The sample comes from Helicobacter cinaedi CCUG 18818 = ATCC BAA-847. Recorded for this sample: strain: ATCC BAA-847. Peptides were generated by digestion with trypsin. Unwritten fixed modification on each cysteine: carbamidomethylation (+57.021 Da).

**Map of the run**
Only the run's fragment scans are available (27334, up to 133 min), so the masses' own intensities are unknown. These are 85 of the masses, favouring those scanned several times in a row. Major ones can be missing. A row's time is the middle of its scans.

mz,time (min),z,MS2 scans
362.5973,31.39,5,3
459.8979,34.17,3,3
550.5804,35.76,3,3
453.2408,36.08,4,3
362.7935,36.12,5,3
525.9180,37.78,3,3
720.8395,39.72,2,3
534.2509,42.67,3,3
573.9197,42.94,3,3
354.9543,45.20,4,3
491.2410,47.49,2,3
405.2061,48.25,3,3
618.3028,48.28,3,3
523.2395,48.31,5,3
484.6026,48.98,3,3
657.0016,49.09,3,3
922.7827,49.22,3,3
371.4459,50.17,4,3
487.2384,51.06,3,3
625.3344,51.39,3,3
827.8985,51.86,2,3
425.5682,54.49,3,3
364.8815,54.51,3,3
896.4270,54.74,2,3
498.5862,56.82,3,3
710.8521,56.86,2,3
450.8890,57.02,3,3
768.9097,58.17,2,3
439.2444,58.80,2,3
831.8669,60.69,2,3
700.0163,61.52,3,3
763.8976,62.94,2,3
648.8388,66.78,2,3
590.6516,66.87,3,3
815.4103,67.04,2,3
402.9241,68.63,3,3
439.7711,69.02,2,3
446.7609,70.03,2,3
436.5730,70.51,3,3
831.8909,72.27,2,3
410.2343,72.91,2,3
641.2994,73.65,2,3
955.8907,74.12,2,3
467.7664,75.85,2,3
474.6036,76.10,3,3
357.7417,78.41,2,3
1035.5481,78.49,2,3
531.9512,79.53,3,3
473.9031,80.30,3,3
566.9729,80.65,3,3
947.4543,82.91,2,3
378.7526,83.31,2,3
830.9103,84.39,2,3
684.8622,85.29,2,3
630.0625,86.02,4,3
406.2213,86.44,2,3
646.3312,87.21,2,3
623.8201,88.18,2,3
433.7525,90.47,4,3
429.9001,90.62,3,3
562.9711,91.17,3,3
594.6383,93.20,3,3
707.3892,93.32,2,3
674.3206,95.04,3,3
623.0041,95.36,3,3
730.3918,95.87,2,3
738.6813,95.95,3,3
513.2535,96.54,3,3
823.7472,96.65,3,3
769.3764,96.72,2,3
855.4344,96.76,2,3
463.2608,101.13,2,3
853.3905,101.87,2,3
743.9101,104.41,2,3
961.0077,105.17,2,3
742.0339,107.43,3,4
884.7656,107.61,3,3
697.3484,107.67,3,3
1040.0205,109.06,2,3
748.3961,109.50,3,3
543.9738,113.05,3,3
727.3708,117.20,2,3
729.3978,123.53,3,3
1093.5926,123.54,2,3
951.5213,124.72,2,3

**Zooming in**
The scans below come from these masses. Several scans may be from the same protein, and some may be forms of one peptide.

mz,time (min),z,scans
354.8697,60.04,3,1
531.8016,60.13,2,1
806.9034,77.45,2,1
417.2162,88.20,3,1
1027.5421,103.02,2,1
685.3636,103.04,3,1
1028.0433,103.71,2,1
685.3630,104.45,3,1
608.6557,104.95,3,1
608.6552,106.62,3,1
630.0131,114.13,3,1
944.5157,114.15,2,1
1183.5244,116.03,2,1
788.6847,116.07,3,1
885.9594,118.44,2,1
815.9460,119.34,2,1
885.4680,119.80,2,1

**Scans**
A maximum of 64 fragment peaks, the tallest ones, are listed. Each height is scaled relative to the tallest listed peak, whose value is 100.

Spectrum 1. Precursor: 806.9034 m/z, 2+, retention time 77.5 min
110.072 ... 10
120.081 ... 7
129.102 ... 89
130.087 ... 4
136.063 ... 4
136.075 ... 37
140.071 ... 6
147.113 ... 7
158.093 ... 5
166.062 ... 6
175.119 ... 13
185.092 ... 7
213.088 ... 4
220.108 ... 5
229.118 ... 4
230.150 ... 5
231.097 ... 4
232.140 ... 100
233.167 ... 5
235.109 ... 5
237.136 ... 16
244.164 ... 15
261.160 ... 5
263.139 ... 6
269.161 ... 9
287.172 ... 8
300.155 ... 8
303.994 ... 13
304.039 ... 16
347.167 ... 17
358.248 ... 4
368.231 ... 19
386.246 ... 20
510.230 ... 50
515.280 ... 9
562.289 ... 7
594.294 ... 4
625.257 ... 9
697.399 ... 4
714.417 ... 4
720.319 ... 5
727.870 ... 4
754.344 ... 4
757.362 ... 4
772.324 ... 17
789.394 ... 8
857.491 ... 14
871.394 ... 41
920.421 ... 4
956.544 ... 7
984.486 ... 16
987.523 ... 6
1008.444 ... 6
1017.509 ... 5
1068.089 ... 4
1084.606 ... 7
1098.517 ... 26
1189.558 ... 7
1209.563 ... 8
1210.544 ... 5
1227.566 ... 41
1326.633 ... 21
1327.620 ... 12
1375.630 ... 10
Ions assigned: nothing assigned
Assignment: no peptide assigned

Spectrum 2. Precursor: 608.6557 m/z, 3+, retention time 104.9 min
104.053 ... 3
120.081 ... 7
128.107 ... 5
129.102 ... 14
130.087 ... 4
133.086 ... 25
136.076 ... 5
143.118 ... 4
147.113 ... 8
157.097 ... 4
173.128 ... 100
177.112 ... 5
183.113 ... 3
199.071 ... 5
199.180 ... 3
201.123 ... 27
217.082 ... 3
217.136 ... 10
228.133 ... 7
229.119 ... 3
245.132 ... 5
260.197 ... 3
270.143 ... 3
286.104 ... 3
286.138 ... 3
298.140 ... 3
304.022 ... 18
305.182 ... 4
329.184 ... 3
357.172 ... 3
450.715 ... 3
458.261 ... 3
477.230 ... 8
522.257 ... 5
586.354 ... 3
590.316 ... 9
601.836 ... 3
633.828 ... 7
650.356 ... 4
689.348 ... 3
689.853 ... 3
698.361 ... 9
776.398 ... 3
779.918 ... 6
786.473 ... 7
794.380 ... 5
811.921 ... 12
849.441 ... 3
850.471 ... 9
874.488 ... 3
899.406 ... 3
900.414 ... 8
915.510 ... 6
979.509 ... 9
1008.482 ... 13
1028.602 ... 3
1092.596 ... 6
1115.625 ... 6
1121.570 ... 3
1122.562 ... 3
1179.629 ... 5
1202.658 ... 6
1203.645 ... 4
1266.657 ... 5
Ions assigned: 120.081 = imm. F, 129.102 = y1-H2O, 130.087 = y1-NH3, 136.076 = imm. Y, 147.113 = y1, 305.182 = y3, 477.230 = y5, 590.316 = y6, 794.380 = b6, 1008.482 = b8, 1121.570 = b9
Assignment: YFRPTEVDLLIGDASK (90%)
Further peaks fit a co-eluting peptide: SIAGVESSLESLKDM(ox)IK (3+, m/z 608.32): 201.123 = b2, 260.197 = y2, 329.184 = b4, 522.257 = y4, 650.356 = y5, 850.471 = y7, 979.509 = y8, 1092.596 = y9, 1179.629 = y10, 1266.657 = y11

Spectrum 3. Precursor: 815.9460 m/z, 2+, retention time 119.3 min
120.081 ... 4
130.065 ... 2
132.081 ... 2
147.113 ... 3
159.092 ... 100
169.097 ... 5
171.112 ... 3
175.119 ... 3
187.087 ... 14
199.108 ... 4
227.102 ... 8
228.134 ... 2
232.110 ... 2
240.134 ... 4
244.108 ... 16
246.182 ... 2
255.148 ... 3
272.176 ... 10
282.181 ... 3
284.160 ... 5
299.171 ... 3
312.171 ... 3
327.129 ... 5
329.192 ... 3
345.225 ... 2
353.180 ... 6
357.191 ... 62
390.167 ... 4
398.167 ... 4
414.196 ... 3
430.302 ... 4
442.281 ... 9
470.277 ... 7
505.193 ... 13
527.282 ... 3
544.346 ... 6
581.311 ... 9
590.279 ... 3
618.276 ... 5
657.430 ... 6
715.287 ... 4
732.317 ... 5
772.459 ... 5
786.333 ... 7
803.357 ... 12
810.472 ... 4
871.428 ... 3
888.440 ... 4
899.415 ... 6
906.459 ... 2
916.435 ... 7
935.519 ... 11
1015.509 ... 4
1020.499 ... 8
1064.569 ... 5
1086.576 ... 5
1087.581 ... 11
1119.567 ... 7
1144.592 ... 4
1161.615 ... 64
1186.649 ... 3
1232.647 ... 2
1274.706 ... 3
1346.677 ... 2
Ions assigned: 147.113 = y1, 159.092 = imm. W, 171.112 = b2, 199.108 = PE-CO internal, 227.102 = PE internal, 228.134 = LN internal, 244.108 = GW internal, 246.182 = y2, 299.171 = LNA internal, 357.191 = b3, 390.167 = PEY internal, 414.196 = DLNA internal, 430.302 = y4, 442.281 = a4, 470.277 = b4, 505.193 = PEYD internal, 544.346 = y5, 581.311 = y10++, 618.276 = PEYDL internal, 657.430 = y6, 732.317 = PEYDLN internal, 772.459 = y7, 935.519 = y8, 1064.569 = y9, 1144.592 = y10-NH3, 1161.615 = y10, 1274.706 = y11
Assignment: LGWIPEYDLNALVK (99%)

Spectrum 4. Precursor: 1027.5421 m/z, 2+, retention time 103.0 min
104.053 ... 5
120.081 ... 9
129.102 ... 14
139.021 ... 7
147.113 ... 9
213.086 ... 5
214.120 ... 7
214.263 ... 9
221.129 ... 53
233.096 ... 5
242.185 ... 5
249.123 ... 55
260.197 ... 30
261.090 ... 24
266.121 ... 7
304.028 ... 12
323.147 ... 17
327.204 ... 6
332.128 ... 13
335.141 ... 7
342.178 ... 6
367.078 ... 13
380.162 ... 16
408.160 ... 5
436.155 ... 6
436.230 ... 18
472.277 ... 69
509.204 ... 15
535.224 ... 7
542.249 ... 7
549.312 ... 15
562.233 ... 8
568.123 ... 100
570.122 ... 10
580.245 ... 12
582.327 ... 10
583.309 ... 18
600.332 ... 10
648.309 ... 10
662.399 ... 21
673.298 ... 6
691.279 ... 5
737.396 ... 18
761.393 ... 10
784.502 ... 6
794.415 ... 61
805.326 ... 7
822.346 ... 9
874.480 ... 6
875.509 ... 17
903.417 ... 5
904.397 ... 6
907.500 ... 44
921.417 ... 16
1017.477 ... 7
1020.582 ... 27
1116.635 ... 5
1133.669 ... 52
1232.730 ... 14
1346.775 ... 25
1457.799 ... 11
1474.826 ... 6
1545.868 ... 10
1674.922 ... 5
Ions assigned: 104.053 = imm. M, 120.081 = imm. F, 129.102 = y1-H2O, 147.113 = y1, 213.086 = PD internal, 214.120 = NV internal, 221.129 = a2, 233.096 = ME-CO internal, 242.185 = y2-H2O, 249.123 = b2, 260.197 = y2, 261.090 = ME internal, 323.147 = GHQ internal, 327.204 = NVL internal, 332.128 = MEA internal, 342.178 = QNV internal, 380.162 = b3, 408.160 = FME internal, 436.230 = IGHQ internal, 472.277 = y4, 509.204 = b4, 562.233 = b5-H2O, 580.245 = b5, 582.327 = y5-H2O, 583.309 = y5-NH3, 600.332 = y5, 691.279 = b6-NH3, 737.396 = y6, 794.415 = y7, 805.326 = b7-NH3, 822.346 = b7, 904.397 = b8-NH3, 907.500 = y8, 921.417 = b8, 1017.477 = b9-NH3, 1020.582 = y9, 1116.635 = y10-NH3, 1133.669 = y10, 1232.730 = y11, 1346.775 = y12, 1457.799 = y13-NH3, 1474.826 = y13, 1545.868 = y14, 1674.922 = y15
Assignment: TFMEAQNVLIIGHQPDLK (99%)

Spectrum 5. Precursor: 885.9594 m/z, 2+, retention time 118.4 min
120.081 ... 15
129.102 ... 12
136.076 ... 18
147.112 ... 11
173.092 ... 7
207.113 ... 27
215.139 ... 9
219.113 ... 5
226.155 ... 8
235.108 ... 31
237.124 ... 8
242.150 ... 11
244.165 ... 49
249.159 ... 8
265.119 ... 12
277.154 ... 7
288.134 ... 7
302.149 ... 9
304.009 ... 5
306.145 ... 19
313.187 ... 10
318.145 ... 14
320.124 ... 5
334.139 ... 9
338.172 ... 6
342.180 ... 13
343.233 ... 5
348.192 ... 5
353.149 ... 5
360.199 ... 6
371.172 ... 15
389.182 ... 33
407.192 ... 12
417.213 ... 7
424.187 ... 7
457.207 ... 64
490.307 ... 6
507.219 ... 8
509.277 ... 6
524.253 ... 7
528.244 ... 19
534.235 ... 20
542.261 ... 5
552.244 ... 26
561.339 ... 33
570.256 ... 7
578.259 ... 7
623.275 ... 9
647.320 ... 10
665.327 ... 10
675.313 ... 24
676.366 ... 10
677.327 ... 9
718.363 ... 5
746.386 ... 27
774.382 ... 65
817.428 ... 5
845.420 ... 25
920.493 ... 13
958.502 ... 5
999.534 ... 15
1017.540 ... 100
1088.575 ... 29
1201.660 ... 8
Ions assigned: 120.081 = imm. F, 129.102 = y1-H2O, 136.076 = imm. Y, 147.112 = y1, 173.092 = AT internal, 207.113 = a2, 219.113 = FA internal, 226.155 = y2-H2O, 235.108 = b2, 237.124 = TY-CO internal, 244.165 = y2, 249.159 = YI-CO internal, 265.119 = TY internal, 277.154 = YI internal, 288.134 = b3-H2O, 306.145 = b3, 334.139 = FN(deam)A internal, 342.180 = PPF internal, 343.233 = y3, 348.192 = YIA internal, 389.182 = b4-H2O, 407.192 = b4, 457.207 = PPFN(deam) internal, 490.307 = y4, 509.277 = y9++, 528.244 = PPFN(deam)A internal, 542.261 = a5, 552.244 = b5-H2O, 561.339 = y5, 570.256 = b5, 578.259 = PFN(deam)AF internal, 665.327 = b6-H2O, 675.313 = PPFN(deam)AF internal, 676.366 = y6, 677.327 = PFN(deam)AFV internal, 920.493 = y8, 1017.540 = y9, 1088.575 = y10, 1201.660 = y11
Assignment: SFATYIAPPFN(deam)AFVPK (99%)

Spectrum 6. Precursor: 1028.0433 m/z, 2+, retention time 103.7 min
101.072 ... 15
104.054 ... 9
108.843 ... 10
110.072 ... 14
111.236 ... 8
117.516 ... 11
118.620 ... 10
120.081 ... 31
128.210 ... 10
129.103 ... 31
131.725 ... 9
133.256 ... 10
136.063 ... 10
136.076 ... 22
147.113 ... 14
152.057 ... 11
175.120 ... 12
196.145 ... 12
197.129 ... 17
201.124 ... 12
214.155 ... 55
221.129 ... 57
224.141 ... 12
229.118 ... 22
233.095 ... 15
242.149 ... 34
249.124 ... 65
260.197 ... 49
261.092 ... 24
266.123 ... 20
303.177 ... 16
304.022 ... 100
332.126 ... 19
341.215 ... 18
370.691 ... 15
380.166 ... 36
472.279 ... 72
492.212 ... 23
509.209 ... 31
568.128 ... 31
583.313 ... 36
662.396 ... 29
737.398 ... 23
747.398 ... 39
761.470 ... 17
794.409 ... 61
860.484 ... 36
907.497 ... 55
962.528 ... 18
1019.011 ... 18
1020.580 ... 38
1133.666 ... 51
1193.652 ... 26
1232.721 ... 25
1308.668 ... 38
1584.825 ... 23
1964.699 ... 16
Ions assigned: 101.072 = imm. Q, 104.054 = imm. M, 110.072 = imm. H, 120.081 = imm. F, 129.103 = y1-H2O, 147.113 = y1, 201.124 = DL-CO internal, 221.129 = a2, 229.118 = DL internal, 233.095 = ME-CO internal, 249.124 = b2, 260.197 = y2, 261.092 = ME internal, 266.123 = HQ internal, 332.126 = MEA internal, 380.166 = b3, 472.279 = y4, 509.209 = b4, 583.313 = y5-NH3, 737.398 = y6, 794.409 = y7, 907.497 = y8, 1019.011 = precursor-NH3++, 1020.580 = y9, 1133.666 = y10, 1232.721 = y11
Assignment: TFMEAQNVLIIGHQPDLK via the M+1 peak (99%)

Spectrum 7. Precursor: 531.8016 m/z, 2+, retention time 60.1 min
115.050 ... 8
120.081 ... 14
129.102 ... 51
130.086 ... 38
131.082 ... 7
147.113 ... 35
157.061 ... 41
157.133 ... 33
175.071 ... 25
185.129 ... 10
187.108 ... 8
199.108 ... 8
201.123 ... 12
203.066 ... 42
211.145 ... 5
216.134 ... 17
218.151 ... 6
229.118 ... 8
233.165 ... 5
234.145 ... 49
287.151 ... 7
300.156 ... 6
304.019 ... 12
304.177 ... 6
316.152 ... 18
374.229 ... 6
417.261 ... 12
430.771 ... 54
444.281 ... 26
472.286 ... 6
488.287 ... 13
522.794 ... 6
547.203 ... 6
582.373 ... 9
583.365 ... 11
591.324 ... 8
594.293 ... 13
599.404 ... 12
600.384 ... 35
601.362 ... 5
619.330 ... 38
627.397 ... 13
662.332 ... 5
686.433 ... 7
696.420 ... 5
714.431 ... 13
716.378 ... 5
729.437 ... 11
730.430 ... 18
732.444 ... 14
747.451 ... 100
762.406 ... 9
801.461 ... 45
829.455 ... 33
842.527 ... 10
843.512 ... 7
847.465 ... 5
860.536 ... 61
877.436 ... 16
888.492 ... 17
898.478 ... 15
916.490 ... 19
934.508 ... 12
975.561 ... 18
Ions assigned: 120.081 = imm. F, 129.102 = y1-H2O, 130.086 = y1-NH3, 147.113 = y1, 175.071 = a2, 201.123 = LS internal, 203.066 = b2, 211.145 = PL internal, 216.134 = y2-H2O, 229.118 = DL internal, 234.145 = y2, 304.177 = FR internal, 316.152 = b3, 374.229 = y6++, 417.261 = LFR internal, 430.771 = y7++, 444.281 = y4, 488.287 = y8++, 522.794 = precursor-H2O++, 582.373 = y5-H2O, 600.384 = y5, 716.378 = b6, 729.437 = y6-H2O, 730.430 = y6-NH3, 747.451 = y6, 801.461 = a7, 829.455 = b7, 842.527 = y7-H2O, 843.512 = y7-NH3, 860.536 = y7, 888.492 = a8, 898.478 = b8-H2O, 916.490 = b8, 975.561 = y8
Assignment: SDLFRPLSK (99%)

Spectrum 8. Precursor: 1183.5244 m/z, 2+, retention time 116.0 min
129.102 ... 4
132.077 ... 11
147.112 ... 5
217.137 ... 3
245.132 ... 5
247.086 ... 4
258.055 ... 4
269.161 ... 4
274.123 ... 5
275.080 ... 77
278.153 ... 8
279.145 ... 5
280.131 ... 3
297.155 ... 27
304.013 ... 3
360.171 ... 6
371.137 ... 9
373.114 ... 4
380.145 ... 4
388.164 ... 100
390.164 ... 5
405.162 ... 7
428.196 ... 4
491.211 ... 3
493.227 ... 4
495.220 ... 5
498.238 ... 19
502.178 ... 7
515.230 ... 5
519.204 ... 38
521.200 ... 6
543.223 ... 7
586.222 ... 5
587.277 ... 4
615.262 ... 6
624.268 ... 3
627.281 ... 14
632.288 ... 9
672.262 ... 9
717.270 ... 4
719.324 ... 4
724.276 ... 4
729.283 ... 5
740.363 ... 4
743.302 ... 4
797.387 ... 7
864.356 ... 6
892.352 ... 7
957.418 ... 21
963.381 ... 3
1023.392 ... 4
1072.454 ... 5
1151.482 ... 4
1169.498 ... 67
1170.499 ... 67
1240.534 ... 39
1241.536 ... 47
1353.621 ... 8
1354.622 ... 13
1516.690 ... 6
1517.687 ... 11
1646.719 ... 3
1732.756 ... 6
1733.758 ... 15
Ions assigned: 129.102 = y1-H2O, 147.112 = y1, 217.137 = IM-CO internal, 245.132 = IM internal, 247.086 = a2, 258.055 = b2-NH3, 274.123 = CI internal, 275.080 = b2, 278.153 = y2, 360.171 = a3, 371.137 = b3-NH3, 380.145 = SEY internal, 388.164 = b3, 405.162 = CIM internal, 491.211 = a4, 493.227 = ISEY internal, 498.238 = y4, 502.178 = b4-NH3, 519.204 = b4, 543.223 = PDCGL internal, 615.262 = b5-NH3, 627.281 = y5, 632.288 = b5, 672.262 = PDCGLE internal, 719.324 = b6, 740.363 = y6, 797.387 = y7, 957.418 = y8, 1072.454 = y9, 1151.482 = y10-H2O, 1169.498 = y10, 1170.499 = y10 M+1, 1240.534 = y11, 1241.536 = y11 M+1, 1353.621 = y12, 1354.622 = y12 M+1, 1516.690 = y13, 1517.687 = y13 M+1, 1732.756 = y15, 1733.758 = y15 M+1
Assignment: NCIMISEYIAPDCGLEGYMK via the M+2 peak (99%)

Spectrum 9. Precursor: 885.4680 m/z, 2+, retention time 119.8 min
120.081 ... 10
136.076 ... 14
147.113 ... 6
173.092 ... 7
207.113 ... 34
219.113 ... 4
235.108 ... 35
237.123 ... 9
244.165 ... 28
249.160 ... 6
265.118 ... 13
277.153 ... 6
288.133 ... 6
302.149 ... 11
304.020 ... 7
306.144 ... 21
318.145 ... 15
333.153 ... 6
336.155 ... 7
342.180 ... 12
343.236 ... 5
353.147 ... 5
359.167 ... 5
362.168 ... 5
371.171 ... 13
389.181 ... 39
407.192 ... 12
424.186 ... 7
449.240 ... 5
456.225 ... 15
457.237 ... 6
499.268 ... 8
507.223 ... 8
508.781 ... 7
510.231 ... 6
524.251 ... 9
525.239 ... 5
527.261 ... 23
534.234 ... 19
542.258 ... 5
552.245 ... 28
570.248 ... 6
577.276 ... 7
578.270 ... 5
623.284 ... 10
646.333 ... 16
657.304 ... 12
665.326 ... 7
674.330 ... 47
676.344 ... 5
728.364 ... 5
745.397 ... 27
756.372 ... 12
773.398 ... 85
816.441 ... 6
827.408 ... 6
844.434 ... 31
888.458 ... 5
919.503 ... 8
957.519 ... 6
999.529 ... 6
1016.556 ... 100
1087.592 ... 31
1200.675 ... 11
Against scan 5, this peptide measures about 0.98 Da lighter. The peaks in common include that scan's b2, b3, b4, y1, y2 and y3. Shifted by that mass, divided by the ion's charge: that scan's y8 to 919.503, y9 to 1016.556, y9++ to 508.781, y10 to 1087.592, y11 to 1200.675.
Ions assigned: 120.081 = imm. F, 136.076 = imm. Y, 147.113 = y1, 173.092 = AT internal, 207.113 = a2, 219.113 = FA internal, 235.108 = b2, 237.123 = TY-CO internal, 244.165 = y2, 249.160 = YI-CO internal, 265.118 = TY internal, 277.153 = YI internal, 288.133 = b3-H2O, 306.144 = b3, 318.145 = ATY-H2O internal, 333.153 = FNA internal, 336.155 = ATY internal, 342.180 = PPF internal, 343.236 = y3, 389.181 = b4-H2O, 407.192 = b4, 449.240 = ATYI internal, 456.225 = PPFN internal, 508.781 = y9++, 527.261 = PPFNA internal, 552.245 = b5-H2O, 577.276 = PFNAF internal, 665.326 = b6-H2O, 674.330 = PPFNAF internal, 676.344 = PFNAFV internal, 919.503 = y8, 999.529 = y9-NH3, 1016.556 = y9, 1087.592 = y10, 1200.675 = y11
Assignment: SFATYIAPPFNAFVPK (99%)

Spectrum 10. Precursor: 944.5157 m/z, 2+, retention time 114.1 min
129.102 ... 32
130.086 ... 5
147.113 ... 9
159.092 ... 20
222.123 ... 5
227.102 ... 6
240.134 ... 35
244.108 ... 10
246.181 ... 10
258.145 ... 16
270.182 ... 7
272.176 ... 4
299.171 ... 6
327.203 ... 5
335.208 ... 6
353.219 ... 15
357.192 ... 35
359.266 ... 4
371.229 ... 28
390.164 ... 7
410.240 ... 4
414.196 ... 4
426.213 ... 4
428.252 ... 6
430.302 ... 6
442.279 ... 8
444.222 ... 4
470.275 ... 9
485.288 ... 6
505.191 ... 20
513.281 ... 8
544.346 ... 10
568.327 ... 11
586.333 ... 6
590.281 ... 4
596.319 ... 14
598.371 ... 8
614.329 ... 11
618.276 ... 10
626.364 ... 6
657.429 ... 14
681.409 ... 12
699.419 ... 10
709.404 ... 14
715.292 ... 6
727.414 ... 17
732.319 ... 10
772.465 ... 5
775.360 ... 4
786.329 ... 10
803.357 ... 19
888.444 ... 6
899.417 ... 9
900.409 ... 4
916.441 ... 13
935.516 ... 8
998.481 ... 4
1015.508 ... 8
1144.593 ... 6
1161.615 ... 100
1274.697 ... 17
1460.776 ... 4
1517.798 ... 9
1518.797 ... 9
Relative to scan 3, the neutral mass is about 257.14 Da heavier. The peaks in common include scan 3's y1, y2, y4, y5, y6, y8, y10 and y11. Shifted by that mass: that scan's b2 to 428.252 (b4 here), b3 to 614.329 (b5 here), b4 to 727.414 (b6 here).
Ions assigned: 129.102 = y1-H2O, 130.086 = y1-NH3, 147.113 = y1, 159.092 = imm. W, 227.102 = PE internal, 240.134 = b2-H2O, 244.108 = GW internal, 246.181 = y2, 258.145 = b2, 299.171 = LNA internal, 353.219 = b3-H2O, 357.192 = LGW internal, 359.266 = y3, 371.229 = b3, 390.164 = PEY internal, 410.240 = b4-H2O, 414.196 = DLNA internal, 428.252 = b4, 430.302 = y4, 470.275 = LGWI internal, 485.288 = KLGW internal, 505.191 = PEYD internal, 544.346 = y5, 586.333 = a5, 596.319 = b5-H2O, 614.329 = b5, 618.276 = PEYDL internal, 657.429 = y6, 699.419 = a6, 709.404 = b6-H2O, 727.414 = b6, 732.319 = PEYDLN internal, 935.516 = y8, 1144.593 = y10-NH3, 1161.615 = y10, 1274.697 = y11, 1460.776 = y12, 1517.798 = y13, 1518.797 = y13 M+1
Assignment: EKLGWIPEYDLNALVK (99%)

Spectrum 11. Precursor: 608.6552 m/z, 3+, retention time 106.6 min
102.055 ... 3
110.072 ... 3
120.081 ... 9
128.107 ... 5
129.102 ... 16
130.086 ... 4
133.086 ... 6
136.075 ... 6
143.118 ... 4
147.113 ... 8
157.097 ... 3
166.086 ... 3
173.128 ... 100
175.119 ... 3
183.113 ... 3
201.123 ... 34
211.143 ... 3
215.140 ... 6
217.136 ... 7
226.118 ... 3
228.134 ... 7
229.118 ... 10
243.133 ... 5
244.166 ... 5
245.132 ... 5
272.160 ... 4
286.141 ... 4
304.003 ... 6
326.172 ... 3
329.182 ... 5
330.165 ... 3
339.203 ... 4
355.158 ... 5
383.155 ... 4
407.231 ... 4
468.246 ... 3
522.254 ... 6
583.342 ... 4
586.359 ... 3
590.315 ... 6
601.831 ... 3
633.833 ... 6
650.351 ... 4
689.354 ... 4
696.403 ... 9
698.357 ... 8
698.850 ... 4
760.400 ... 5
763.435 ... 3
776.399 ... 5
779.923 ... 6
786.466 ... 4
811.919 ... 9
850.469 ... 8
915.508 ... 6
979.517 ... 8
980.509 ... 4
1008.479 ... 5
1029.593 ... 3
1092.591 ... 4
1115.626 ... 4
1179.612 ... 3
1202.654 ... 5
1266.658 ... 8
Ions assigned: 102.055 = imm. E, 129.102 = y1-H2O, 130.086 = y1-NH3, 147.113 = y1, 157.097 = GV internal, 173.128 = a2, 183.113 = b2-H2O, 201.123 = b2, 215.140 = LE-CO internal, 228.134 = AGV internal, 229.118 = VE internal, 243.133 = LE internal, 244.166 = a3, 272.160 = b3, 286.141 = GVE internal, 329.182 = b4, 330.165 = SLE internal, 407.231 = y3, 522.254 = y4, 590.315 = y10++, 601.831 = y11-CH4SO++, 633.833 = y11++, 650.351 = y5, 689.354 = y12-H2O++, 698.357 = y12++, 763.435 = y6, 776.399 = y14++, 779.923 = y15-CH4SO++, 786.466 = y7-CH4SO, 811.919 = y15++, 850.469 = y7, 915.508 = y8-CH4SO, 979.517 = y8, 1092.591 = y9, 1115.626 = y10-CH4SO, 1179.612 = y10, 1202.654 = y11-CH4SO, 1266.658 = y11
Assignment: SIAGVESSLESLKDM(ox)IK via the M+1 peak (90%)

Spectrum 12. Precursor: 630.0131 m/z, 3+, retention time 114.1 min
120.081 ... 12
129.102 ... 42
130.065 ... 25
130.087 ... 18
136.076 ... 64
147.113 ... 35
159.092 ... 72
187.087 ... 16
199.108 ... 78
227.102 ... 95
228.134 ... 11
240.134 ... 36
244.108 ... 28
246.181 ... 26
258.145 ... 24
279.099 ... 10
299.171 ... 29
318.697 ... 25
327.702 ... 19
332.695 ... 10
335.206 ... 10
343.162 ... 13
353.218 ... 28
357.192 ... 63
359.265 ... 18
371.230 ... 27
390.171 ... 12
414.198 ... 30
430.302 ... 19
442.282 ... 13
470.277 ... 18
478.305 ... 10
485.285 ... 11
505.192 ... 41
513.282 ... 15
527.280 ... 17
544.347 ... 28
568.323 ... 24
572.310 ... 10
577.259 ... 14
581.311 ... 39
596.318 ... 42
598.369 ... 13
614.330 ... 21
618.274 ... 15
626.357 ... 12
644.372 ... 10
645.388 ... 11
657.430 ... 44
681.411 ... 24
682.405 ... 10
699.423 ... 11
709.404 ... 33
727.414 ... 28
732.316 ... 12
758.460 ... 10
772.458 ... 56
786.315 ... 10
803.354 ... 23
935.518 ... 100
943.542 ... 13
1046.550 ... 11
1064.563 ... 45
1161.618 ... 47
The same neutral mass as scan 10, at another charge and at about the same time. Shared peaks include scan 10's y1, y2, y3, y4, y5, y6, y8 and y10.
Ions assigned: 129.102 = y1-H2O, 130.087 = y1-NH3, 136.076 = imm. Y, 147.113 = y1, 159.092 = imm. W, 199.108 = PE-CO internal, 227.102 = PE internal, 228.134 = LN internal, 240.134 = b2-H2O, 244.108 = GW internal, 246.181 = y2, 258.145 = b2, 279.099 = YD internal, 299.171 = LNA internal, 343.162 = DLN internal, 353.218 = b3-H2O, 357.192 = LGW internal, 359.265 = y3, 371.230 = b3, 414.198 = DLNA internal, 430.302 = y4, 470.277 = LGWI internal, 485.285 = KLGW internal, 505.192 = PEYD internal, 544.347 = y5, 572.310 = y10-H2O++, 581.311 = y10++, 596.318 = b5-H2O, 614.330 = b5, 618.274 = PEYDL internal, 657.430 = y6, 699.423 = a6, 709.404 = b6-H2O, 727.414 = b6, 732.316 = PEYDLN internal, 772.458 = y7, 935.518 = y8, 1046.550 = y9-H2O, 1064.563 = y9, 1161.618 = y10
Assignment: EKLGWIPEYDLNALVK (99%)

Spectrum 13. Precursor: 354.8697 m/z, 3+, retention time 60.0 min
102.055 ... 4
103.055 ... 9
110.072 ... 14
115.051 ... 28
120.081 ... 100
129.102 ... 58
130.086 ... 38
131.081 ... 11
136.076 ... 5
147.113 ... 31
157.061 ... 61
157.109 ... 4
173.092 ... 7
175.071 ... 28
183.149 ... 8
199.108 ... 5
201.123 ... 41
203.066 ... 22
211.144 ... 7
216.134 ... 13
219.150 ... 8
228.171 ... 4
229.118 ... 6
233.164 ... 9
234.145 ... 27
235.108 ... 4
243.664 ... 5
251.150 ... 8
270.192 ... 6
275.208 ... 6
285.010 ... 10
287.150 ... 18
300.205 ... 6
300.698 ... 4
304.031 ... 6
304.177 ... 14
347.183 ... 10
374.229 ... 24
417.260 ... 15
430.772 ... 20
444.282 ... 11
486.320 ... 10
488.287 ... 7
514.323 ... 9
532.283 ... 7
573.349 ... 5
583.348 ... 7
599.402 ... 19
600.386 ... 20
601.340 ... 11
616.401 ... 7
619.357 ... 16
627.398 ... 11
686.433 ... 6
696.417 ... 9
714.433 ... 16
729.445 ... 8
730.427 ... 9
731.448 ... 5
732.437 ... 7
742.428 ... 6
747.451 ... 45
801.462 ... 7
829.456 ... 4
Same neutral mass as scan 7, at another charge and at about the same time. Shared peaks include that scan's y1, y2, y4, y5, y6, y6++, y7++ and y8++.
Ions assigned: 120.081 = imm. F, 129.102 = y1-H2O, 130.086 = y1-NH3, 147.113 = y1, 175.071 = a2, 183.149 = PL-CO internal, 201.123 = LS internal, 203.066 = b2, 211.144 = PL internal, 216.134 = y2-H2O, 229.118 = DL internal, 234.145 = y2, 300.698 = y5++, 304.177 = FR internal, 374.229 = y6++, 417.260 = LFR internal, 430.772 = y7++, 444.282 = y4, 488.287 = y8++, 600.386 = y5, 729.445 = y6-H2O, 730.427 = y6-NH3, 747.451 = y6, 801.462 = a7, 829.456 = b7
Assignment: SDLFRPLSK (99%)

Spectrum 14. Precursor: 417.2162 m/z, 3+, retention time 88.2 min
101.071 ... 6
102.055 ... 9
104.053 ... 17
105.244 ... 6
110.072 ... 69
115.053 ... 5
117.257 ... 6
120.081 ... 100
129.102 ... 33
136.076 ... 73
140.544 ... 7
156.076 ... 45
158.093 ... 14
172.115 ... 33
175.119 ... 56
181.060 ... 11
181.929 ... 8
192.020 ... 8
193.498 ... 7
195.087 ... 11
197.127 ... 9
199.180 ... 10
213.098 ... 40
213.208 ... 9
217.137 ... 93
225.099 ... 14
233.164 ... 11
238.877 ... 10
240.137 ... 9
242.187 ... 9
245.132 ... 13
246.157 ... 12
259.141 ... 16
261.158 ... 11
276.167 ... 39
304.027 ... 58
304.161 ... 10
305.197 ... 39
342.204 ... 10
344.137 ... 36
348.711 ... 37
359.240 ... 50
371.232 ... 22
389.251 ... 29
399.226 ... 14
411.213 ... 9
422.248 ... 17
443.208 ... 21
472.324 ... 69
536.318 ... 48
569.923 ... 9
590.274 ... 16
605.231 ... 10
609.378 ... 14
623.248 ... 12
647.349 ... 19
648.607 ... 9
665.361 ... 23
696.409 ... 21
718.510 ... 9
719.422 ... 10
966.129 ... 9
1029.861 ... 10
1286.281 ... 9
Ions assigned: nothing assigned
Assignment: no reliable match

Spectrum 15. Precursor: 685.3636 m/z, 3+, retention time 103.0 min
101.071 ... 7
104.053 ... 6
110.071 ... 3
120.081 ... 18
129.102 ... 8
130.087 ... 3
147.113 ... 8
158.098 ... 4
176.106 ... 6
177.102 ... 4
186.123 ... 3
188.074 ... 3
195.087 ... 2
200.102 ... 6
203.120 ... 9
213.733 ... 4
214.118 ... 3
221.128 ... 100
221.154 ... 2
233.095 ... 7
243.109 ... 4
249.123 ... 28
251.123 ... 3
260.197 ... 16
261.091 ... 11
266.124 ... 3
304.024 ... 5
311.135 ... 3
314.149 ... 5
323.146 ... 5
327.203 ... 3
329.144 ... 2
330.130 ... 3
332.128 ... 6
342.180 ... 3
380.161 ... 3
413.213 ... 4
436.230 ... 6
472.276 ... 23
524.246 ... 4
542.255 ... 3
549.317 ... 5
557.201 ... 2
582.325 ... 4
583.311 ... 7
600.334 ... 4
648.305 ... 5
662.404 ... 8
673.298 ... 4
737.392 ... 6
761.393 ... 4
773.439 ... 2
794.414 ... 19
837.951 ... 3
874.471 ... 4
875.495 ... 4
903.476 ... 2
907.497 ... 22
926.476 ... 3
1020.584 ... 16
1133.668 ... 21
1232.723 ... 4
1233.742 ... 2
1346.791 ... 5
The same neutral mass as scan 4, at another charge and at about the same time. Shared peaks include that scan's y4, y5, y6, y7, y8, y9, y10 and y11.
Ions assigned: 101.071 = imm. Q, 104.053 = imm. M, 110.071 = imm. H, 120.081 = imm. F, 129.102 = y1-H2O, 130.087 = y1-NH3, 147.113 = y1, 186.123 = NV-CO internal, 195.087 = GH internal, 200.102 = AQ internal, 214.118 = NV internal, 221.128 = a2, 233.095 = ME-CO internal, 243.109 = QN internal, 249.123 = b2, 260.197 = y2, 261.091 = ME internal, 266.124 = HQ internal, 311.135 = EAQ-H2O internal, 323.146 = GHQ internal, 327.203 = NVL internal, 329.144 = EAQ internal, 332.128 = MEA internal, 342.180 = QNV internal, 380.161 = b3, 413.213 = AQNV internal, 436.230 = IGHQ internal, 472.276 = y4, 582.325 = y5-H2O, 583.311 = y5-NH3, 600.334 = y5, 737.392 = y6, 773.439 = y14++, 794.414 = y7, 903.476 = y16++, 907.497 = y8, 1020.584 = y9, 1133.668 = y10, 1232.723 = y11
Assignment: TFMEAQNVLIIGHQPDLK (99%)

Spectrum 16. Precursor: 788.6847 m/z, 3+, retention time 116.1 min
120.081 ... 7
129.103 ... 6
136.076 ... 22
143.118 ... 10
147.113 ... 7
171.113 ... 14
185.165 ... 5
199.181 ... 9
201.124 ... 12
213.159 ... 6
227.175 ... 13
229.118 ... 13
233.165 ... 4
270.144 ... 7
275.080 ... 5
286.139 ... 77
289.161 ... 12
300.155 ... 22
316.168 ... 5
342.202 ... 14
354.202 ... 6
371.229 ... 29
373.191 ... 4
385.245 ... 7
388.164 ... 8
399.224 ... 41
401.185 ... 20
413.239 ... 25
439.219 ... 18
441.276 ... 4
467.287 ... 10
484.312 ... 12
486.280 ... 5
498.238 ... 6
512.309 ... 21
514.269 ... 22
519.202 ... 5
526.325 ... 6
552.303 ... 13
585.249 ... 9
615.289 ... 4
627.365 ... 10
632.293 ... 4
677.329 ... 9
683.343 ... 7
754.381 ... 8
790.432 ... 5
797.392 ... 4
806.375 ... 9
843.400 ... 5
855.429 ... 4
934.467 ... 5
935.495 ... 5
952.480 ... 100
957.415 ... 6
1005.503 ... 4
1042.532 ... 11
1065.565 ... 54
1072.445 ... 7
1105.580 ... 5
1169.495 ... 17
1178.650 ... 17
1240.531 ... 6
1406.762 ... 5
Ions assigned: 129.103 = y1-H2O, 136.076 = imm. Y, 147.113 = y1, 275.080 = b2, 388.164 = b3, 498.238 = y4, 519.202 = b4, 585.249 = y10++, 632.293 = b5, 797.392 = y7, 957.415 = y8, 1072.445 = y9, 1169.495 = y10, 1240.531 = y11
Assignment: NCIMISEYIAPDCGLEGYMK (90%)
Further peaks fit a co-eluting peptide: VADLILPTAMIYEK (2+, m/z 788.94): 171.113 = b2, 286.139 = b3, 399.224 = b4, 439.219 = y3, 512.309 = b5, 552.303 = y4, 683.343 = y5, 754.381 = y6, 855.429 = y7, 952.480 = y8, 1065.565 = y9, 1178.650 = y10, 1406.762 = y12

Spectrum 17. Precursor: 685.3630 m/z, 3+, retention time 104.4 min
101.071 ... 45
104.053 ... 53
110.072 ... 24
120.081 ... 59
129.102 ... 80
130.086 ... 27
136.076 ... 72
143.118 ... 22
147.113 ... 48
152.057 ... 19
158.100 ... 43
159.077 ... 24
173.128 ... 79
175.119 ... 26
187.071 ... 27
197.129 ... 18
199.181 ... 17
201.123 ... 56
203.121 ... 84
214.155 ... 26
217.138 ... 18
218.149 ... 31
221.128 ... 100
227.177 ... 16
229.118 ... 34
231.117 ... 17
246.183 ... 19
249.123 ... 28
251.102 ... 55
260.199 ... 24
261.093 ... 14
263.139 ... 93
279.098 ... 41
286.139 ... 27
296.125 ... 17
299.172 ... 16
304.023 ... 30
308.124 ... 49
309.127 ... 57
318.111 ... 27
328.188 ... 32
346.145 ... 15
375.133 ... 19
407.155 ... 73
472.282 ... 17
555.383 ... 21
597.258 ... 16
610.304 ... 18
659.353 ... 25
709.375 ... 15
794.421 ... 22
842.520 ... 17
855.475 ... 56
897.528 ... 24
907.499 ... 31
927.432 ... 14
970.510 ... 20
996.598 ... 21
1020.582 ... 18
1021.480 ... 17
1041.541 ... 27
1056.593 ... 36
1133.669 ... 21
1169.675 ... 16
The same precursor as scan 15. Recurring here: scan 15's b2, y1, y2, y4, y7, y8, y9 and y10.
Ions assigned: 101.071 = imm. Q, 104.053 = imm. M, 110.072 = imm. H, 120.081 = imm. F, 129.102 = y1-H2O, 130.086 = y1-NH3, 147.113 = y1, 221.128 = a2, 231.117 = b2-H2O, 249.123 = b2, 260.199 = y2, 472.282 = y4, 794.421 = y7, 907.499 = y8, 1020.582 = y9, 1133.669 = y10
Assignment: TFMEAQNVLIIGHQPDLK (90%)

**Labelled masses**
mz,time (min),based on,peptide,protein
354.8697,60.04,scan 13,SDLFRPLSK,sixA
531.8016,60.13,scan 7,SDLFRPLSK,sixA
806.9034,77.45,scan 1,no label,-
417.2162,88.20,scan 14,no label,-
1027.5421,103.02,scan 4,TFMEAQNVLIIGHQPDLK,sixA
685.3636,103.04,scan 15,TFMEAQNVLIIGHQPDLK,sixA
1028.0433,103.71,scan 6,TFMEAQNVLIIGHQPDLK via the M+1 peak,sixA
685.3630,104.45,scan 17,TFMEAQNVLIIGHQPDLK,sixA
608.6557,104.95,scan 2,YFRPTEVDLLIGDASK,gmd
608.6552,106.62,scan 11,SIAGVESSLESLKDM(ox)IK via the M+1 peak,tig
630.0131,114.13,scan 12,EKLGWIPEYDLNALVK,gmd
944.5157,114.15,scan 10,EKLGWIPEYDLNALVK,gmd
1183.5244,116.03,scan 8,NCIMISEYIAPDCGLEGYMK via the M+2 peak,sixA
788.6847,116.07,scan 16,NCIMISEYIAPDCGLEGYMK,sixA
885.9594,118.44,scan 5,SFATYIAPPFN(deam)AFVPK,sixA
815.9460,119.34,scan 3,LGWIPEYDLNALVK,gmd
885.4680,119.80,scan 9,SFATYIAPPFNAFVPK,sixA

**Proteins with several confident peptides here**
- Scans 2, 3, 10 and 12: 3 peptides of GDP-mannose 4,6-dehydratase (gmd, A0AAI8MMV8). These scans cover residues 308-323 and 326-341 of its 369 residues.
- Scans 4, 5, 6, 7, 8, 9, 13, 15, 16 and 17: 4 peptides of Phosphoglycerate mutase family protein (sixA, A0AAI8MPL3). These scans cover residues 27-35, 79-98 and 104-137 of its 177 residues.